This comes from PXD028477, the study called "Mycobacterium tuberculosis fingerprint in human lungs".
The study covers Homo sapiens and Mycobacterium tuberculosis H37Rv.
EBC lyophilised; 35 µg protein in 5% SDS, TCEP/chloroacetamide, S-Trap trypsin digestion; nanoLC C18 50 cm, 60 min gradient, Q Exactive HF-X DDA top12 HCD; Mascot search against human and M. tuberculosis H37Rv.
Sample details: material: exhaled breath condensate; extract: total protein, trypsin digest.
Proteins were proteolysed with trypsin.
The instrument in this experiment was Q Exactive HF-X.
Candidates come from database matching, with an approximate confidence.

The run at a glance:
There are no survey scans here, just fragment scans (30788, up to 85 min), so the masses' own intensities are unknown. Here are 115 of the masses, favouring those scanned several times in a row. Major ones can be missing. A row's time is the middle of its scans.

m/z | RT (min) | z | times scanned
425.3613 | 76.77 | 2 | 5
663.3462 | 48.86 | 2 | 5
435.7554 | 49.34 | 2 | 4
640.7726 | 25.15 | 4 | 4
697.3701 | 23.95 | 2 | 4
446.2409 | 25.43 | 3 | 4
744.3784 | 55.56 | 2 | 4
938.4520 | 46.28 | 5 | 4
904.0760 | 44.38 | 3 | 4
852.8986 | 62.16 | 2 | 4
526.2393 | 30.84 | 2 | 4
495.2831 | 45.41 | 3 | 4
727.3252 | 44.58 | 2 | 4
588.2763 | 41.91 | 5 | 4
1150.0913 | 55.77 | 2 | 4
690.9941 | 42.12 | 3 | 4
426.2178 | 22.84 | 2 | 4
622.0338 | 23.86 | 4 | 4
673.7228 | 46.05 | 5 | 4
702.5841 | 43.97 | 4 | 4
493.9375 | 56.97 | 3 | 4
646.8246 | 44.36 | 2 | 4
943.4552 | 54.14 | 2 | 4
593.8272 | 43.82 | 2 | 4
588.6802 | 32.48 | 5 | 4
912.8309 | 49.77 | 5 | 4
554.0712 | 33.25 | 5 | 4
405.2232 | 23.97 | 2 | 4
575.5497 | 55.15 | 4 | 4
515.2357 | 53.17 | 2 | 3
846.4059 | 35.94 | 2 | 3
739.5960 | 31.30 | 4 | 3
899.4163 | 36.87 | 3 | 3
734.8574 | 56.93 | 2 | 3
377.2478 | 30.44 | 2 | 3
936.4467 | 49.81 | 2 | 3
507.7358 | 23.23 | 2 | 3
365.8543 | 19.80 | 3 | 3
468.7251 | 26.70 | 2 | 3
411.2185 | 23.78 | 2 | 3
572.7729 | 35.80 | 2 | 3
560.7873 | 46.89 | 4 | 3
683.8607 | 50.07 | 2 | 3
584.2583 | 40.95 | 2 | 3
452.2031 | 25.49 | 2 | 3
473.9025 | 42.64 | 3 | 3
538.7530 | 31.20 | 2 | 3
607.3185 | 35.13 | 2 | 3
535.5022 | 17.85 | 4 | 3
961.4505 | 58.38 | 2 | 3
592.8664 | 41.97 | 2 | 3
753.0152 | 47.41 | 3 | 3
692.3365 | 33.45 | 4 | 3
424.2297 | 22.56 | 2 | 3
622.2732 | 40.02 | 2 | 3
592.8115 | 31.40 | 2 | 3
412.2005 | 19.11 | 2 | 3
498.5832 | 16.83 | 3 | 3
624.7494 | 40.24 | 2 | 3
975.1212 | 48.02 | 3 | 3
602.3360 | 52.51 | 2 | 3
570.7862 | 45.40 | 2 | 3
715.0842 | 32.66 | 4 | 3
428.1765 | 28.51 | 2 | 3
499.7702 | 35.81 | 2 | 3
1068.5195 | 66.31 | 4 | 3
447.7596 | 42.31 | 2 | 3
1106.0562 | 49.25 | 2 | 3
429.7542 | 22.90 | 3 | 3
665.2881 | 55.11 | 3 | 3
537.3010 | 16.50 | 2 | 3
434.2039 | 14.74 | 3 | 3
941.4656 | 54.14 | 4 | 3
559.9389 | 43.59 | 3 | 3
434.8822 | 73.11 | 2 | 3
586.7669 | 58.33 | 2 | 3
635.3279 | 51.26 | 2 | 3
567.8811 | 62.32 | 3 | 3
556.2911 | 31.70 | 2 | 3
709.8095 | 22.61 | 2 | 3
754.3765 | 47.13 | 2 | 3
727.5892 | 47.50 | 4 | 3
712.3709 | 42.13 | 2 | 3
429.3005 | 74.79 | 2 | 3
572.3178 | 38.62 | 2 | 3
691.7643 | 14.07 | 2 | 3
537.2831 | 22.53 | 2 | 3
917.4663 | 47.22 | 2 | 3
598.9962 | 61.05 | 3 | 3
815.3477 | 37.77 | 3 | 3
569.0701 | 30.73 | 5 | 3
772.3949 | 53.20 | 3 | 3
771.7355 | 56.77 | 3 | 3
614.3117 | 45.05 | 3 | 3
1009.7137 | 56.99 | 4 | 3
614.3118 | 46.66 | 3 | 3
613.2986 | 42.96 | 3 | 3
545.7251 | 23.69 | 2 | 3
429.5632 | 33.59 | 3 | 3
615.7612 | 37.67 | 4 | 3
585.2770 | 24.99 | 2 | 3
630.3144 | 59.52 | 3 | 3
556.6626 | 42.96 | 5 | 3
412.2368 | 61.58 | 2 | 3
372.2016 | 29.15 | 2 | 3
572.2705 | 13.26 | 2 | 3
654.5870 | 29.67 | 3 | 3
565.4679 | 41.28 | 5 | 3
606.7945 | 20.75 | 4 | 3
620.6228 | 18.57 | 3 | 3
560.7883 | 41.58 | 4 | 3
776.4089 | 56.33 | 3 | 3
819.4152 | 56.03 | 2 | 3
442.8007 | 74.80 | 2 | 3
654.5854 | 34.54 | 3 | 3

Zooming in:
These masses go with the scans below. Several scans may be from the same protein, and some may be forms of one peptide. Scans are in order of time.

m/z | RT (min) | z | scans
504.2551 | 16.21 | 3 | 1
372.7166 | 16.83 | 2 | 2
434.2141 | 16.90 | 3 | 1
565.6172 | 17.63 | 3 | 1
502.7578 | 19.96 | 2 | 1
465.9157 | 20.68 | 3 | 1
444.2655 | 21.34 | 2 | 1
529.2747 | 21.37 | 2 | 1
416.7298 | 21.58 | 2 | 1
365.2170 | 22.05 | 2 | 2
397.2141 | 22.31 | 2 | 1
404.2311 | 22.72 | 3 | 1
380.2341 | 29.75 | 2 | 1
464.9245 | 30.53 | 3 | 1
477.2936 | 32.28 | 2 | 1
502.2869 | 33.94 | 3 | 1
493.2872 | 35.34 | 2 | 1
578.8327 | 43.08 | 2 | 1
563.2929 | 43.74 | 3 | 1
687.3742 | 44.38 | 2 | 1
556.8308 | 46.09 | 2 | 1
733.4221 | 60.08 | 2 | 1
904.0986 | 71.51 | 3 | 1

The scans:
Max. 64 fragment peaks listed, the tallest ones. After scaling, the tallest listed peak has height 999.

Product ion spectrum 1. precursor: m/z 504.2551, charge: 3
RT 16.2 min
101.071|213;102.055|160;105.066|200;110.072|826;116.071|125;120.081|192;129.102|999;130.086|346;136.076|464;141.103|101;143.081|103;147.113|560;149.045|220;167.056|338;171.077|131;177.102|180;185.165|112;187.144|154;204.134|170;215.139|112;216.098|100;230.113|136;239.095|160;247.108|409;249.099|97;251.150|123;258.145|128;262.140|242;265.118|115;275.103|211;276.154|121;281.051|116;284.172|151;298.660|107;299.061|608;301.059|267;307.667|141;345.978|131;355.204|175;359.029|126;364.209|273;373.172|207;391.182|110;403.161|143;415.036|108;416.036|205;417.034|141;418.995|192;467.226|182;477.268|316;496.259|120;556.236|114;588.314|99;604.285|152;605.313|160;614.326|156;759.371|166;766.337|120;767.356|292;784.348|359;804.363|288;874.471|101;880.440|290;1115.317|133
Call: STEHTIDIHTTAGK (0.90)
From: Biotin-dependent acetyl-/propionyl-coenzyme A carboxylase beta5 subunit (accD5, P9WQH7, Mycobacterium tuberculosis)
Fragment assignments:
ion	m/z
y1+	147.11
y2+	204.13
y5+	477.27
y6+	614.33
y6++	307.67
y7++	364.21
b5+	556.24
b7+	784.35
y1-H2O+	129.10
y1-NH3+	130.09
y3-NH3+	258.15
y6-H2O++	298.66
y7-H2O++	355.20
y11-H2O++	588.31
b2-H2O+	171.08
b7-H2O+	766.34
internal TAG	230.11
internal HTID	467.23
imm E	102.06
imm H	110.07

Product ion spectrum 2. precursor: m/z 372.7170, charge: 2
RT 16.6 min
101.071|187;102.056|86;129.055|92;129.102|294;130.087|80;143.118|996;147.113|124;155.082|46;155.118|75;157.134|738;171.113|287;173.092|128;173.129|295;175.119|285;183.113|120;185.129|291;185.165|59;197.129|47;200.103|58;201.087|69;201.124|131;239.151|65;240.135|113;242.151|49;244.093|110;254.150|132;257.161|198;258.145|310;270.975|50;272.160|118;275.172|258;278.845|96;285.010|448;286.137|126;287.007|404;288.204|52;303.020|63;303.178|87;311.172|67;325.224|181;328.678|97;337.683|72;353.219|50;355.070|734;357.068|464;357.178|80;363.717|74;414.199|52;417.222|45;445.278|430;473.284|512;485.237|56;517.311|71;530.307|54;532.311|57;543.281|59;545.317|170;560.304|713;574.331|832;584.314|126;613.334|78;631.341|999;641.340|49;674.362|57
Call: LADGLQK (0.99)
From: Junction plakoglobin (JUP, P14923, Homo sapiens)
Fragment assignments:
ion	m/z
y1+	147.11
y2+	275.17
y4+	445.28
y5+	560.30
y6+	631.34
b2+	185.13
b4+	357.18
y1-H2O+	129.10
y1-NH3+	130.09
y2-H2O+	257.16
y2-NH3+	258.15
y5-NH3+	543.28
y6-H2O+	613.33
a2+	157.13
a3+	272.16
internal ADG	244.09
internal DGLQ	414.20
imm Q	101.07

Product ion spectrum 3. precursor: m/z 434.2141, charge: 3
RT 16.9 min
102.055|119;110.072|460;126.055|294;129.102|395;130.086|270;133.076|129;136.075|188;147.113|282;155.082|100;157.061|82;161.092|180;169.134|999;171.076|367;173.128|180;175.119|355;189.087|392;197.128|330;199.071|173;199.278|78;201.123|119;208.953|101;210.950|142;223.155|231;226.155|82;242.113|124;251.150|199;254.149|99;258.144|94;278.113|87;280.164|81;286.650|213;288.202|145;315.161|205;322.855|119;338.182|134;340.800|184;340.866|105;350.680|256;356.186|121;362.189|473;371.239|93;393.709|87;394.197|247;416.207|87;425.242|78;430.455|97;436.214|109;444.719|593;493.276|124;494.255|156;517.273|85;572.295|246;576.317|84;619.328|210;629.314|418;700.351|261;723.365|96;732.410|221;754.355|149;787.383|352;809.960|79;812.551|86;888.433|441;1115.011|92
Call: ESPVTSAGPHYR (0.99)
From: Putative coenzyme F420-dependent oxidoreductase Rv3520c (Rv3520c, O53565, Mycobacterium tuberculosis)
Fragment assignments:
ion	m/z
y1+	175.12
y2+	338.18
y4+	572.30
y4++	286.65
y5+	629.31
y5++	315.16
y6+	700.35
y6++	350.68
y7+	787.38
y7++	394.20
y8+	888.43
y8++	444.72
y9++	494.26
y10+++	362.19
b2-H2O+	199.07
a1+	102.06
a2+	189.09
internal GP	155.08
internal PV-CO	169.13
internal VT-CO	173.13
internal PV	197.13
internal VT	201.12
imm H	110.07
imm Y	136.08

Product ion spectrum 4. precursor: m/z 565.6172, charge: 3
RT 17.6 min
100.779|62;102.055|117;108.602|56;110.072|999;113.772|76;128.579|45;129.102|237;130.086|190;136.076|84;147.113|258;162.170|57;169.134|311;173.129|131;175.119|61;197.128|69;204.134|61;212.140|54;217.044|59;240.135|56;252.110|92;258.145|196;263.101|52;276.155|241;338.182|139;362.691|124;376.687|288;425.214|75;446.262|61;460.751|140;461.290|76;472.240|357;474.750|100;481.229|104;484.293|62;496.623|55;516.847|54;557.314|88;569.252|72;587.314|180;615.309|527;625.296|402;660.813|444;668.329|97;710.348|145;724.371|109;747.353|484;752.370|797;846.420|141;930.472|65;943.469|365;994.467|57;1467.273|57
Call: REESLHPVGEDAVEK (0.99)
From: Biotin-dependent acetyl-/propionyl-coenzyme A carboxylase beta5 subunit (accD5, P9WQH7, Mycobacterium tuberculosis)
Fragment assignments:
ion	m/z
y1+	147.11
y2+	276.16
y4+	446.26
y7+	747.35
y8+	846.42
y9+	943.47
y9++	472.24
b5+	615.31
b6+	752.37
b6++	376.69
b7++	425.21
b8++	474.75
b11++	625.30
b12++	660.81
b13++	710.35
y1-H2O+	129.10
y1-NH3+	130.09
y2-H2O+	258.15
b8-H2O+	930.47
a5+	587.31
a6+	724.37
internal PV-CO	169.13
internal PV	197.13
internal SLH	338.18
imm E	102.06
imm H	110.07

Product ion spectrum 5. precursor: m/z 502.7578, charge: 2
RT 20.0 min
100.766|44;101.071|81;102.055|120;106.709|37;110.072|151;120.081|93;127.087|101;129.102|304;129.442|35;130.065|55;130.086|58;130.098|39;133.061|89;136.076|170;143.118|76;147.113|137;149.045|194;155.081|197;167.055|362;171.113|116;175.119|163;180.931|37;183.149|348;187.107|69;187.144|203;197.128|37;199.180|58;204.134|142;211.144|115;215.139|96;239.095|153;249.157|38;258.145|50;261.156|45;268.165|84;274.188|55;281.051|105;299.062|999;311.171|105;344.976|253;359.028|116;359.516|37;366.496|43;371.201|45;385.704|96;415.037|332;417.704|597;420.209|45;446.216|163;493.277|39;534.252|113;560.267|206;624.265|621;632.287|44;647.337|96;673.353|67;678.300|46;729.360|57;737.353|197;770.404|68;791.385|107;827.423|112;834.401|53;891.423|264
Call: IGPIGM(+15.99)SEGK (0.99)
From: a variant or close relative of Probable ribonucleotide transport ATP-binding protein mkl (mkl, P9WQL5, Mycobacterium tuberculosis)
Fragment assignments:
ion	m/z
y1+	147.11
y2+	204.13
y4+	420.21
y6+	624.27
y7+	737.35
y8+	834.40
y8++	417.70
y9+	891.42
y9++	446.22
b2+	171.11
b3+	268.17
y1-H2O+	129.10
y1-NH3+	130.09
y2-NH3+	187.11
y6-CH4SO+	560.27
y7-CH4SO+	673.35
y8-CH4SO+	770.40
y8-CH4SO++	385.70
y9-CH4SO+	827.42
a2+	143.12
imm E	102.06

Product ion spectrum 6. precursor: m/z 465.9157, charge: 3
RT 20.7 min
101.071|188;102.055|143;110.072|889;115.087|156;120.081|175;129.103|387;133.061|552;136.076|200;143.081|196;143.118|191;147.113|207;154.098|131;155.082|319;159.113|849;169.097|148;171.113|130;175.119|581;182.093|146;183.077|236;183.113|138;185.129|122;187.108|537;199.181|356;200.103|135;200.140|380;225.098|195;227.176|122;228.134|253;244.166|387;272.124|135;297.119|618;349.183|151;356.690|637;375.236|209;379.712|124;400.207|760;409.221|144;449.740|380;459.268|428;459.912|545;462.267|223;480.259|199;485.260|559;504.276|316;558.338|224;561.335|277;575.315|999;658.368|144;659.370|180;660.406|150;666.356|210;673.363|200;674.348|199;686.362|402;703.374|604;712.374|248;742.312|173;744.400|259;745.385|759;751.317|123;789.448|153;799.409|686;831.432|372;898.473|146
Call: QANLAVSHAESIR (0.99)
From: Long-chain-fatty-acid--CoA ligase FadD15 (fadD15, O53521, Mycobacterium tuberculosis)
Fragment assignments:
ion	m/z
y1+	175.12
y3+	375.24
y4+	504.28
y5+	575.32
y6+	712.37
y6++	356.69
y7+	799.41
y7++	400.21
y8+	898.47
y8++	449.74
y9++	485.26
b2+	200.10
b2-H2O+	182.09
b2-NH3+	183.08
b3-NH3+	297.12
b4-H2O+	409.22
b5-H2O+	480.26
b7-H2O+	666.36
a1+	101.07
precursor-H2O+++	459.91
internal AV-CO	143.12
internal AV	171.11
internal LA	185.13
internal NL-CO	200.14
internal SH	225.10
internal NL	228.13
imm E	102.06
imm H	110.07
Probably co-isolated: VSADVGGGLR (2+), giving b2+ 187.11, y5+ 459.27, y6+ 558.34, y7+ 673.36, y8+ 744.40, y9+ 831.43

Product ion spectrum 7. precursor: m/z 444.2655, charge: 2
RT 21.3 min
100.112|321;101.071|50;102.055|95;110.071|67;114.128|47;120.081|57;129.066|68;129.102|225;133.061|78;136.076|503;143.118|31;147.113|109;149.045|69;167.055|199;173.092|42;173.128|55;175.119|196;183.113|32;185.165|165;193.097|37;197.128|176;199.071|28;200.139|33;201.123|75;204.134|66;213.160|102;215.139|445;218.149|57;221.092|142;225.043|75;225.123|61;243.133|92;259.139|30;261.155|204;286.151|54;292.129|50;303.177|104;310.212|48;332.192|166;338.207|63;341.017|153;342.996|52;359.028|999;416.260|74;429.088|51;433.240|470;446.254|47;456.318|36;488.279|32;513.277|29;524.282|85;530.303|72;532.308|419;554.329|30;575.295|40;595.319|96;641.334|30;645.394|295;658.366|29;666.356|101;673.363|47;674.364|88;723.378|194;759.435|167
Call: EIIVTAGGK (0.99)
From: Long-chain-fatty-acid--CoA ligase FadD15 (fadD15, O53521, Mycobacterium tuberculosis)
Fragment assignments:
ion	m/z
y1+	147.11
y2+	204.13
y3+	261.16
y4+	332.19
y5+	433.24
y6+	532.31
y7+	645.39
b2+	243.13
y1-H2O+	129.10
b2-H2O+	225.12
b3-H2O+	338.21
a1+	102.06
a2+	215.14
Probably co-isolated: KLTISEQNIQR (3+), giving y1+ 175.12, y2+ 303.18, y3+ 416.26, b4+ 456.32, y4+ 530.30, y5+ 658.37

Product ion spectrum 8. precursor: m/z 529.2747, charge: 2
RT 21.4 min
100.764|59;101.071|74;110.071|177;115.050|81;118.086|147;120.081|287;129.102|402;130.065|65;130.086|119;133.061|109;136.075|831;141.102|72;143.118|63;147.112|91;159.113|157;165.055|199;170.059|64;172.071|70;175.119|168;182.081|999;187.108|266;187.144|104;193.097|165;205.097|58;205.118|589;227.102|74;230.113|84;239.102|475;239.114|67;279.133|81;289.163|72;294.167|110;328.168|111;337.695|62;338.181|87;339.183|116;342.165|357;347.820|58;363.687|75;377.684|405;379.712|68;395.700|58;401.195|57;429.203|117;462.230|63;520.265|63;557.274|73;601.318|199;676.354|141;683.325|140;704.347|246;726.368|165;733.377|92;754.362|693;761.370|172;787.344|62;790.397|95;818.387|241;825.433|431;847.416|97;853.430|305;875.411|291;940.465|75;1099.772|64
Call: RHPEYAVSV (0.99)
Fragment assignments:
ion	m/z
y1+	118.09
y2+	205.12
b2+	294.17
b4+	520.27
b5+	683.33
b5++	342.17
b6+	754.36
b6++	377.68
b7+	853.43
b8+	940.47
y2-H2O+	187.11
a6+	726.37
a7+	825.43
imm H	110.07
imm Y	136.08

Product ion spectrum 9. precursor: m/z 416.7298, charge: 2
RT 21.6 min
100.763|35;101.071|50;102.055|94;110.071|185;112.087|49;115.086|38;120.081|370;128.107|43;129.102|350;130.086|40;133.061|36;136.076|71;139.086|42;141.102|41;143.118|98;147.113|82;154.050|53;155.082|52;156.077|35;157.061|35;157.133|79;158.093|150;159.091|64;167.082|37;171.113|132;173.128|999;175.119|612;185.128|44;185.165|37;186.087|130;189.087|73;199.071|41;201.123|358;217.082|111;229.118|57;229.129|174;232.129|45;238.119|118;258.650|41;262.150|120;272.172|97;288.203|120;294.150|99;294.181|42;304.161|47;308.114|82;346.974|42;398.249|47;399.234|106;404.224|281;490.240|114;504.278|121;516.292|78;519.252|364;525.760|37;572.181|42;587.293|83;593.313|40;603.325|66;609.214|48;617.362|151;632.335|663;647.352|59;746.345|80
Call: SLLDTQR (0.60)
Fragment assignments:
ion	m/z
y1+	175.12
y3+	404.22
y4+	519.25
y5+	632.34
b2+	201.12
y1-NH3+	158.09
a2+	173.13
internal DT-CO	189.09
internal DT-H2O	199.07
internal DT	217.08
internal LD	229.12
imm Q	101.07
imm R-NH3	112.09

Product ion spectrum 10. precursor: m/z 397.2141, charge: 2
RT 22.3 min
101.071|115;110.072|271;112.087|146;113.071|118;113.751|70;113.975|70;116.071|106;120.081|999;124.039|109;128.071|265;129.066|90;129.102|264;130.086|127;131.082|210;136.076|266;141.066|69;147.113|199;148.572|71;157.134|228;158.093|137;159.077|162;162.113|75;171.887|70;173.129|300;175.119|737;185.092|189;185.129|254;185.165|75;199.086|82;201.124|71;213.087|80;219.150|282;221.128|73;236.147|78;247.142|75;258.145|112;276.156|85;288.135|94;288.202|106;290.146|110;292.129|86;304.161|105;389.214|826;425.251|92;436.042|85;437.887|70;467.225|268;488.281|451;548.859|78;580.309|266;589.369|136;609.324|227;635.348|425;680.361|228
Call: GTFVVDR (0.90)
From: Alkyl hydroperoxide reductase E (ahpE, P9WIE3, Mycobacterium tuberculosis)
Fragment assignments:
ion	m/z
y1+	175.12
y2+	290.15
y3+	389.21
y4+	488.28
y5+	635.35
b2+	159.08
y1-NH3+	158.09
b2-H2O+	141.07
b3-H2O+	288.14
a2+	131.08
internal FV-CO	219.15
internal FV	247.14
imm R-NH3	112.09
imm F	120.08

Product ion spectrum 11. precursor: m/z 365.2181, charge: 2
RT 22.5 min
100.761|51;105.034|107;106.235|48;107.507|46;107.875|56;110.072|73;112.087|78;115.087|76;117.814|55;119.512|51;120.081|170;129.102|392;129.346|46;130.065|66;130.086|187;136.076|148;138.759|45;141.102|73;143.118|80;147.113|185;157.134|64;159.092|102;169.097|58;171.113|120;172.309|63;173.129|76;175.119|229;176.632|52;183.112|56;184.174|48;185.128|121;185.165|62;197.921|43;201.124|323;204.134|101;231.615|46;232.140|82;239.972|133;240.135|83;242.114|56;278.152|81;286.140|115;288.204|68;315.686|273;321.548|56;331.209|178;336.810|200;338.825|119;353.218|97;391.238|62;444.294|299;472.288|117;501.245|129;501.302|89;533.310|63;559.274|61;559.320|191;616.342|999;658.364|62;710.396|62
Call: IGDLVGR (0.99)
From: NADH-quinone oxidoreductase subunit M (nuoM, P9WIW5, Mycobacterium tuberculosis)
Fragment assignments:
ion	m/z
y1+	175.12
y2+	232.14
y3+	331.21
y4+	444.29
y5+	559.32
y6+	616.34
b2+	171.11
b3+	286.14
a2+	143.12
imm R-NH3	112.09

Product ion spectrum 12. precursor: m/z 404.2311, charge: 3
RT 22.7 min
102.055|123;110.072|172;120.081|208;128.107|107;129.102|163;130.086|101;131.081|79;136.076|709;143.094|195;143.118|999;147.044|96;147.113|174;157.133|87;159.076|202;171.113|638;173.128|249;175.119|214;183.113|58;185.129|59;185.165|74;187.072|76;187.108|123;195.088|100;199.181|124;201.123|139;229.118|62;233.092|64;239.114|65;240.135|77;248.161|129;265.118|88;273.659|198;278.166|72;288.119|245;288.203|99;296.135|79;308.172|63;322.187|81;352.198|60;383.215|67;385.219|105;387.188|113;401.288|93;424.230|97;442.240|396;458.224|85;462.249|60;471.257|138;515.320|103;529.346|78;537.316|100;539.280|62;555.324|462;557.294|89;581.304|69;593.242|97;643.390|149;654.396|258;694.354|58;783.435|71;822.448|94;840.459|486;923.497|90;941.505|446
Call: VAVTGEVLGHTK (0.99)
From: Large ribosomal subunit protein bL21 (rplU, P9WHC3, Mycobacterium tuberculosis)
Fragment assignments:
ion	m/z
y1+	147.11
y2+	248.16
y3+	385.22
y4+	442.24
y5+	555.32
y5++	278.17
y6+	654.40
y7+	783.44
y8+	840.46
y9+	941.51
y9++	471.26
b2+	171.11
b6+	557.29
y1-H2O+	129.10
y1-NH3+	130.09
y4-H2O+	424.23
y5-H2O+	537.32
y7-H2O++	383.22
y8-H2O+	822.45
y9-H2O+	923.50
y9-H2O++	462.25
b6-H2O+	539.28
a2+	143.12
internal TG-CO	131.08
internal TG	159.08
internal VT-CO	173.13
internal VT-H2O	183.11
internal GE	187.07
internal GH	195.09
internal VT	201.12
internal EV	229.12
internal HT	239.11
internal TGE	288.12
internal GHT	296.14
internal LGH	308.17
internal VTGE	387.19
imm E	102.06
imm H	110.07

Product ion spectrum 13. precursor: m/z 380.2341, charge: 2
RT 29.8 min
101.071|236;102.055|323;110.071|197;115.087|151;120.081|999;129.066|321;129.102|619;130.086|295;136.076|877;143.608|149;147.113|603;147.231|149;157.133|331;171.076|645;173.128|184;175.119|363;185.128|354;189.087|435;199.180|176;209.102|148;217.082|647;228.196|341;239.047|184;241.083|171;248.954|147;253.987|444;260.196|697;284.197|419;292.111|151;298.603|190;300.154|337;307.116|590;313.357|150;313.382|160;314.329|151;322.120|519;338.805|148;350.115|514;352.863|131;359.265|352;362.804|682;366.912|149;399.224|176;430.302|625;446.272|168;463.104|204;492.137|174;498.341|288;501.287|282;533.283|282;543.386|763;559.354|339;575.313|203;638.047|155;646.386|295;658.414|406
Call: TDLAVLK (0.99)
From: Probable serine protease HtrA1 (htrA1, O06291, Mycobacterium tuberculosis)
Fragment assignments:
ion	m/z
y1+	147.11
y2+	260.20
y3+	359.27
y4+	430.30
y5+	543.39
y6+	658.41
b2+	217.08
y1-H2O+	129.10
y1-NH3+	130.09
a2+	189.09
internal LAV	284.20
internal DLA	300.15
internal DLAV	399.22

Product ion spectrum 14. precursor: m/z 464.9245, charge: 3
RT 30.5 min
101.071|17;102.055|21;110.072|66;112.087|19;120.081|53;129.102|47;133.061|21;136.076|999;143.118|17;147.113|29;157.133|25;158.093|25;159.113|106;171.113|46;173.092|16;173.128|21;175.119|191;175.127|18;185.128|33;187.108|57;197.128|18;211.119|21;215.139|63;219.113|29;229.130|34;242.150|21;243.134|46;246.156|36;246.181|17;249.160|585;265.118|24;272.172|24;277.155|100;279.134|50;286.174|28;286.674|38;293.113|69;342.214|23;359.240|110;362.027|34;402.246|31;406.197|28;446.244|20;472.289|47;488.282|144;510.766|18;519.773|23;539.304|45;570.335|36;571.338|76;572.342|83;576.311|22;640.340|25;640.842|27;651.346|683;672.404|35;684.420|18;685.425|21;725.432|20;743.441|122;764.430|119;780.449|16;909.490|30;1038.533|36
Call: IGALEEQLHQVR (0.90)
From: Keratin, type I cytoskeletal 27 (KRT27, Q7Z3Y8, Homo sapiens) (or a close relative)
Fragment assignments:
ion	m/z
y1+	175.12
y3+	402.25
y4+	539.30
y6+	780.45
y7+	909.49
y8+	1038.53
y8++	519.77
y9++	576.31
y11++	640.34
b2+	171.11
b3+	242.15
y1-NH3+	158.09
y7-H2O++	446.24
y8-H2O++	510.77
a2+	143.12
imm Q	101.07
imm E	102.06
imm H	110.07
imm R-NH3	112.09
y11++ isotope	640.84

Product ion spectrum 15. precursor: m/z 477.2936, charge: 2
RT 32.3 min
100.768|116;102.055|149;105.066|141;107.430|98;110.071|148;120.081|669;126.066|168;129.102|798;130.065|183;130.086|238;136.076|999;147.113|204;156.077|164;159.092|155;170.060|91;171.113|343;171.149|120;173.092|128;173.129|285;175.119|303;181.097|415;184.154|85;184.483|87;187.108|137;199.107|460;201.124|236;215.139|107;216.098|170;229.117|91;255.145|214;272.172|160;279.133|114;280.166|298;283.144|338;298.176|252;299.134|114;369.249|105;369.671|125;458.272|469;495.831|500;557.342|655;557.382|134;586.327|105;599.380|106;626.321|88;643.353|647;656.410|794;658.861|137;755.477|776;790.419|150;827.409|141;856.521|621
Call: PTVVVSVPR (0.99)
From: Long-chain-fatty-acid--CoA ligase FadD15 (fadD15, O53521, Mycobacterium tuberculosis)
Fragment assignments:
ion	m/z
y1+	175.12
y2+	272.17
y4+	458.27
y5+	557.34
y6+	656.41
y7+	755.48
y8+	856.52
b2+	199.11
b3+	298.18
y2-NH3+	255.15
b2-H2O+	181.10
b3-H2O+	280.17
a2+	171.11
internal TV-CO	173.13
internal VS	187.11
internal TV	201.12

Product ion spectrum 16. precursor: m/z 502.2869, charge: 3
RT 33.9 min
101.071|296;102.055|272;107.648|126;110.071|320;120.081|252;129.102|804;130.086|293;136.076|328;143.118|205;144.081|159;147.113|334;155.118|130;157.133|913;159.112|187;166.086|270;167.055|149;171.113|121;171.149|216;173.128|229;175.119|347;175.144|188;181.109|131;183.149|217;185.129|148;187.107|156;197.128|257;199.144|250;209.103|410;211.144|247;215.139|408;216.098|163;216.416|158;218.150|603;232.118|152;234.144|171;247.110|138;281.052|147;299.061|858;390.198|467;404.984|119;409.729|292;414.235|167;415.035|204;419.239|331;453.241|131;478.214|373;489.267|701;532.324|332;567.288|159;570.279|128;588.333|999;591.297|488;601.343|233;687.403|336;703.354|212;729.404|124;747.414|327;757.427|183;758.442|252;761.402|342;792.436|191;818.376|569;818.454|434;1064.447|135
Call: AHPLISQAVVVGDAK (0.99)
From: Long-chain-fatty-acid--CoA ligase FadD15 (fadD15, O53521, Mycobacterium tuberculosis)
Fragment assignments:
ion	m/z
y1+	147.11
y2+	218.15
y4+	390.20
y5+	489.27
y6+	588.33
y7+	687.40
y8+	758.44
b2+	209.10
b4+	419.24
b5+	532.32
b7+	747.41
b8+	818.45
b8++	409.73
y1-H2O+	129.10
y1-NH3+	130.09
b6-H2O+	601.34
b7-H2O+	729.40
a2+	181.11
imm Q	101.07
imm H	110.07

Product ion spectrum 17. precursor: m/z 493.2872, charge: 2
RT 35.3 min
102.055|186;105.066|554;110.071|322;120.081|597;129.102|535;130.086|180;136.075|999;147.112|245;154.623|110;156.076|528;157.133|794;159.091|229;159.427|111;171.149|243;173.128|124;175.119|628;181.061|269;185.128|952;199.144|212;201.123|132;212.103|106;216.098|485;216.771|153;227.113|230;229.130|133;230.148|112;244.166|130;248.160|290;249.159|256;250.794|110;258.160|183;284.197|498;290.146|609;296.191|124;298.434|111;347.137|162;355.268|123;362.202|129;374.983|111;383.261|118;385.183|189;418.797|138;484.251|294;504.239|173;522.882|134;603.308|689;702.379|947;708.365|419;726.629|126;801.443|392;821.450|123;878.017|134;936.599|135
Call: ALVVVVDDR (0.99)
From: MoaB/Mog domain-containing protein (moaB2, O53897, Mycobacterium tuberculosis)
Fragment assignments:
ion	m/z
y1+	175.12
y2+	290.15
y4+	504.24
y5+	603.31
y6+	702.38
y7+	801.44
b2+	185.13
b3+	284.20
b4+	383.26
a2+	157.13
a4+	355.27

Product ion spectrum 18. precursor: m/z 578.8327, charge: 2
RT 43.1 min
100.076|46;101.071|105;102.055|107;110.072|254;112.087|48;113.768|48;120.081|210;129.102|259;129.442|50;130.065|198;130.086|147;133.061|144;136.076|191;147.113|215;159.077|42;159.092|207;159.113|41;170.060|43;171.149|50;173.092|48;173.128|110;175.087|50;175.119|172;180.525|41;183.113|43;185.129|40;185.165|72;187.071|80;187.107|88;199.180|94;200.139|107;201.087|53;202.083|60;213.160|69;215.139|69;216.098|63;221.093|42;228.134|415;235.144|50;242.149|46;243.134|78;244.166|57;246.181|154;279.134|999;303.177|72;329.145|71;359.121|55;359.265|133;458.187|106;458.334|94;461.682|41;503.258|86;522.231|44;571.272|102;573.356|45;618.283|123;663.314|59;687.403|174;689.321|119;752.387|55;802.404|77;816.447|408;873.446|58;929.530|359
Call: GGILENDVIVK (0.99)
From: Probable serine protease HtrA1 (htrA1, O06291, Mycobacterium tuberculosis)
Fragment assignments:
ion	m/z
y1+	147.11
y2+	246.18
y3+	359.27
y4+	458.33
y5+	573.36
y6+	687.40
y7+	816.45
y8+	929.53
b3+	228.13
y1-H2O+	129.10
y1-NH3+	130.09
a3+	200.14
internal NDV	329.15
internal END	359.12
internal ENDV	458.19
imm E	102.06

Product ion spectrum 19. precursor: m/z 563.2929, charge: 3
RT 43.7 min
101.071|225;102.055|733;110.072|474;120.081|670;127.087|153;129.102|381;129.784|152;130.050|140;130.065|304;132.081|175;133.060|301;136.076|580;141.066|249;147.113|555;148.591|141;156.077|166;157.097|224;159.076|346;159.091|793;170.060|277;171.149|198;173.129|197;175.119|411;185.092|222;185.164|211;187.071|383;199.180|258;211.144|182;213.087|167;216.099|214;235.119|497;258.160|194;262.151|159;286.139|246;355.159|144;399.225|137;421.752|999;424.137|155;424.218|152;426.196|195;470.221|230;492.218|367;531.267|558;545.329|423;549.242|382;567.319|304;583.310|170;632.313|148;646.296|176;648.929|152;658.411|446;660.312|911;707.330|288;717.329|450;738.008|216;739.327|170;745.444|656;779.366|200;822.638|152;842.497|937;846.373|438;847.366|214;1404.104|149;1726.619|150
Call: ADPHAGPAEPSIGDLIK (0.99)
From: Probable conserved transmembrane protein (Rv3669, O69637, Mycobacterium tuberculosis)
Fragment assignments:
ion	m/z
y1+	147.11
y5+	545.33
y6+	658.41
y7+	745.44
y8+	842.50
y8++	421.75
b2+	187.07
b5+	492.22
b6+	549.24
b7+	646.30
b8+	717.33
b9+	846.37
y1-H2O+	129.10
a2+	159.08
internal IGD	286.14
internal GPAE	355.16
internal IGDL	399.23
internal PSIGD	470.22
internal PHAGPA	531.27
internal PSIGDL	583.31
imm E	102.06
imm H	110.07

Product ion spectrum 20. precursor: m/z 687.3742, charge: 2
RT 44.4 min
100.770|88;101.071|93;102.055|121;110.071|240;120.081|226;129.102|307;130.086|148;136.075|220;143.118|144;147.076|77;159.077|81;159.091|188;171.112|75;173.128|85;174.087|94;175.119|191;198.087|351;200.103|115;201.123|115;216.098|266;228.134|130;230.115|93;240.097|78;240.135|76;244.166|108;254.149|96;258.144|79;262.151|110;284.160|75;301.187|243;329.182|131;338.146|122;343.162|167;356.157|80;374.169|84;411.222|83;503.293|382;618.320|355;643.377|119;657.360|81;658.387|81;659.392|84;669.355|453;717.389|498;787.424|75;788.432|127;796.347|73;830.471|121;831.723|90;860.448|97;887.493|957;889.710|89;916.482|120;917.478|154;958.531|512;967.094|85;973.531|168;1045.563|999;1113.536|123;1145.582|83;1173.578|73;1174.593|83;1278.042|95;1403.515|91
Call: ASGLSAGIVDAGLSR (0.99)
From: MoaB/Mog domain-containing protein (moaB2, O53897, Mycobacterium tuberculosis)
Fragment assignments:
ion	m/z
y1+	175.12
y2+	262.15
y5+	503.29
y6+	618.32
y7+	717.39
y8+	830.47
y9+	887.49
y10+	958.53
y11+	1045.56
b2+	159.08
b3+	216.10
b4+	329.18
b8+	657.36
b3-H2O+	198.09
a4+	301.19
internal GL-CO	143.12
internal GL	171.11
internal LS-CO	173.13
internal LS	201.12
internal SGL-H2O	240.14
internal SGL	258.14
internal VDAG	343.16

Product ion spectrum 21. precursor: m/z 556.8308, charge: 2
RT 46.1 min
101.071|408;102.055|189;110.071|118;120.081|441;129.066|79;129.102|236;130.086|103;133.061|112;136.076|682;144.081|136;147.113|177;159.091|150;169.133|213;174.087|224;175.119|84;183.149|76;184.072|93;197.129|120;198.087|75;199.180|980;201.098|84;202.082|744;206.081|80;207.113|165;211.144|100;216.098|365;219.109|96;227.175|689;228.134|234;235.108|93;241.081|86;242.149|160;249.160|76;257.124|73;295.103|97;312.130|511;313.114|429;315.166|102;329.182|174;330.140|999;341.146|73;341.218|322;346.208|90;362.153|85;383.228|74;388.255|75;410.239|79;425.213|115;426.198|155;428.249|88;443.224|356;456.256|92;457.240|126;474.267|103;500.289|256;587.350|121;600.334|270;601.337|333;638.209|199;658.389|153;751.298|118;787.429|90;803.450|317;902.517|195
Call: LPVDLVVTEK (0.90)
From: Phosphoglycerate kinase (pgk, P9WID1, Mycobacterium tuberculosis)
Fragment assignments:
ion	m/z
y1+	147.11
y7+	803.45
y8+	902.52
y9++	500.29
b2+	211.14
y1-H2O+	129.10
y1-NH3+	130.09
a2+	183.15
imm E	102.06

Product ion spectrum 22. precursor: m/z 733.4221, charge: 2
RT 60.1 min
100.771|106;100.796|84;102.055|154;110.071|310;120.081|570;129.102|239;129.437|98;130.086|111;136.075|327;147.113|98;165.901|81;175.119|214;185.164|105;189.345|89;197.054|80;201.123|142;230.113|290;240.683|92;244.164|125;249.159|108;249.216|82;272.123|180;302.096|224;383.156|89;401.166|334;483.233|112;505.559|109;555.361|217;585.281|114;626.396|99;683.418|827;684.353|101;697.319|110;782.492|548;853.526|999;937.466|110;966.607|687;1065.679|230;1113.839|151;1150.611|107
Call: VGDEVLAVGAPLGLR (0.99)
From: Probable serine protease HtrA1 (htrA1, O06291, Mycobacterium tuberculosis)
Fragment assignments:
ion	m/z
y1+	175.12
y5+	555.36
y6+	626.40
y7+	683.42
y8+	782.49
y9+	853.53
y10+	966.61
y11+	1065.68
b3+	272.12
b4+	401.17
b7+	684.35
b4-H2O+	383.16
a2+	129.10
internal GDE	302.10
imm E	102.06

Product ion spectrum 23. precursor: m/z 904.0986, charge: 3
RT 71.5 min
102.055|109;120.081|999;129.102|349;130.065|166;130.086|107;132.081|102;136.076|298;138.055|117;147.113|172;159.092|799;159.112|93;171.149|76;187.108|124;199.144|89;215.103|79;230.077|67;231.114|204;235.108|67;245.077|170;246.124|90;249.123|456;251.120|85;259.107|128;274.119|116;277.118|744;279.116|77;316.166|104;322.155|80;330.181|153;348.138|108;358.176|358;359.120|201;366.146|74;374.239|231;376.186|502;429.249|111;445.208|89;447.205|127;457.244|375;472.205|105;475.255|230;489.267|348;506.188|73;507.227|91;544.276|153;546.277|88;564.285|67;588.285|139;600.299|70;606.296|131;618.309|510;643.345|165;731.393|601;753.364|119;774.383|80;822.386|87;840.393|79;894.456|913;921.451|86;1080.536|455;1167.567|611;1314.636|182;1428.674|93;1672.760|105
Call: EFVVMFSVVDENFSWYLEDNIK (0.99)
From: Ceruloplasmin (CP, P00450, Homo sapiens)
Fragment assignments:
ion	m/z
y1+	147.11
y3+	374.24
y4+	489.27
y5+	618.31
y6+	731.39
y7+	894.46
y8+	1080.54
y9+	1167.57
y10+	1314.64
y11+	1428.67
y13+	1672.76
b2+	277.12
b3+	376.19
b4+	475.26
b5+	606.30
b6+	753.36
b7+	840.39
y1-H2O+	129.10
y1-NH3+	130.09
y5-H2O+	600.30
b2-H2O+	259.11
b3-H2O+	358.18
b4-H2O+	457.24
b5-H2O+	588.29
b7-H2O+	822.39
b8-H2O+	921.45
a1+	102.06
a2+	249.12
internal SV-CO	159.11
internal VV-CO	171.15
internal SV	187.11
internal VV	199.14
internal VD	215.10
internal DN	230.08
internal VM	231.11
internal FS	235.11
internal DE	245.08
internal SW-CO	246.12
internal MF-CO	251.12
internal SW	274.12
internal MF	279.12
internal MFS-H2O	348.14
internal DEN	359.12
internal MFS	366.15
internal LEDN	472.21
internal DENF	506.19
imm F	120.08
imm Y	136.08
imm W	159.09

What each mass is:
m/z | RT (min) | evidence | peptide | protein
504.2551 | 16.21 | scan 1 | STEHTIDIHTTAGK | accD5
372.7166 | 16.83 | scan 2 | LADGLQK | JUP
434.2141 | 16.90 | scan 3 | ESPVTSAGPHYR | Rv3520c
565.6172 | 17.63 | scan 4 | REESLHPVGEDAVEK | accD5
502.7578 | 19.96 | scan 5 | IGPIGM(+15.99)SEGK | a variant or close relative of mkl
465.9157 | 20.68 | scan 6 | QANLAVSHAESIR | fadD15
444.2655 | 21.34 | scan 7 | EIIVTAGGK | fadD15
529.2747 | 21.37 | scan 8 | RHPEYAVSV | -
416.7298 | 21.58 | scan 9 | SLLDTQR (uncertain) | -
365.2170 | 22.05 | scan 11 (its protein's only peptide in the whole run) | IGDLVGR | nuoM (rests on one peptide)
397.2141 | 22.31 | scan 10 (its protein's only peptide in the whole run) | GTFVVDR | ahpE (rests on one peptide)
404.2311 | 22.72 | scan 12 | VAVTGEVLGHTK | rplU
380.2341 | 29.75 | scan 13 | TDLAVLK | htrA1
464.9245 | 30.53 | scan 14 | IGALEEQLHQVR | KRT27 (or a close relative)
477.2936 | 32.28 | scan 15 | PTVVVSVPR | fadD15
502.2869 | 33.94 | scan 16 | AHPLISQAVVVGDAK | fadD15
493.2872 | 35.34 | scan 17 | ALVVVVDDR | moaB2
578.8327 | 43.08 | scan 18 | GGILENDVIVK | htrA1
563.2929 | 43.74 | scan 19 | ADPHAGPAEPSIGDLIK | Probable conserved transmembrane protein (O69637)
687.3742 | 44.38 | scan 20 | ASGLSAGIVDAGLSR | moaB2
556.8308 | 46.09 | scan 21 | LPVDLVVTEK | pgk
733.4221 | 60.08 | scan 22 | VGDEVLAVGAPLGLR | htrA1
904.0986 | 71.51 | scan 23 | EFVVMFSVVDENFSWYLEDNIK | CP

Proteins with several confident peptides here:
- Scans 1 and 4: 2 peptides of Biotin-dependent acetyl-/propionyl-coenzyme A carboxylase beta5 subunit (accD5, P9WQH7, Mycobacterium tuberculosis). These scans cover residues 15-28 and 36-50 of its 548 residues.
- Scans 6, 7, 15 and 16: 4 peptides of Long-chain-fatty-acid--CoA ligase FadD15 (fadD15, O53521, Mycobacterium tuberculosis). These scans cover residues 270-278, 463-471, 484-498 and 546-558 of its 600 residues.
- Scans 13, 18 and 22: 3 peptides of Probable serine protease HtrA1 (htrA1, O06291, Mycobacterium tuberculosis). These scans cover residues 305-311, 331-345 and 471-481 of its 528 residues.
- Scans 17 and 20: 2 peptides of MoaB/Mog domain-containing protein (moaB2, O53897, Mycobacterium tuberculosis). These scans cover residues 28-36 and 123-137 of its 181 residues.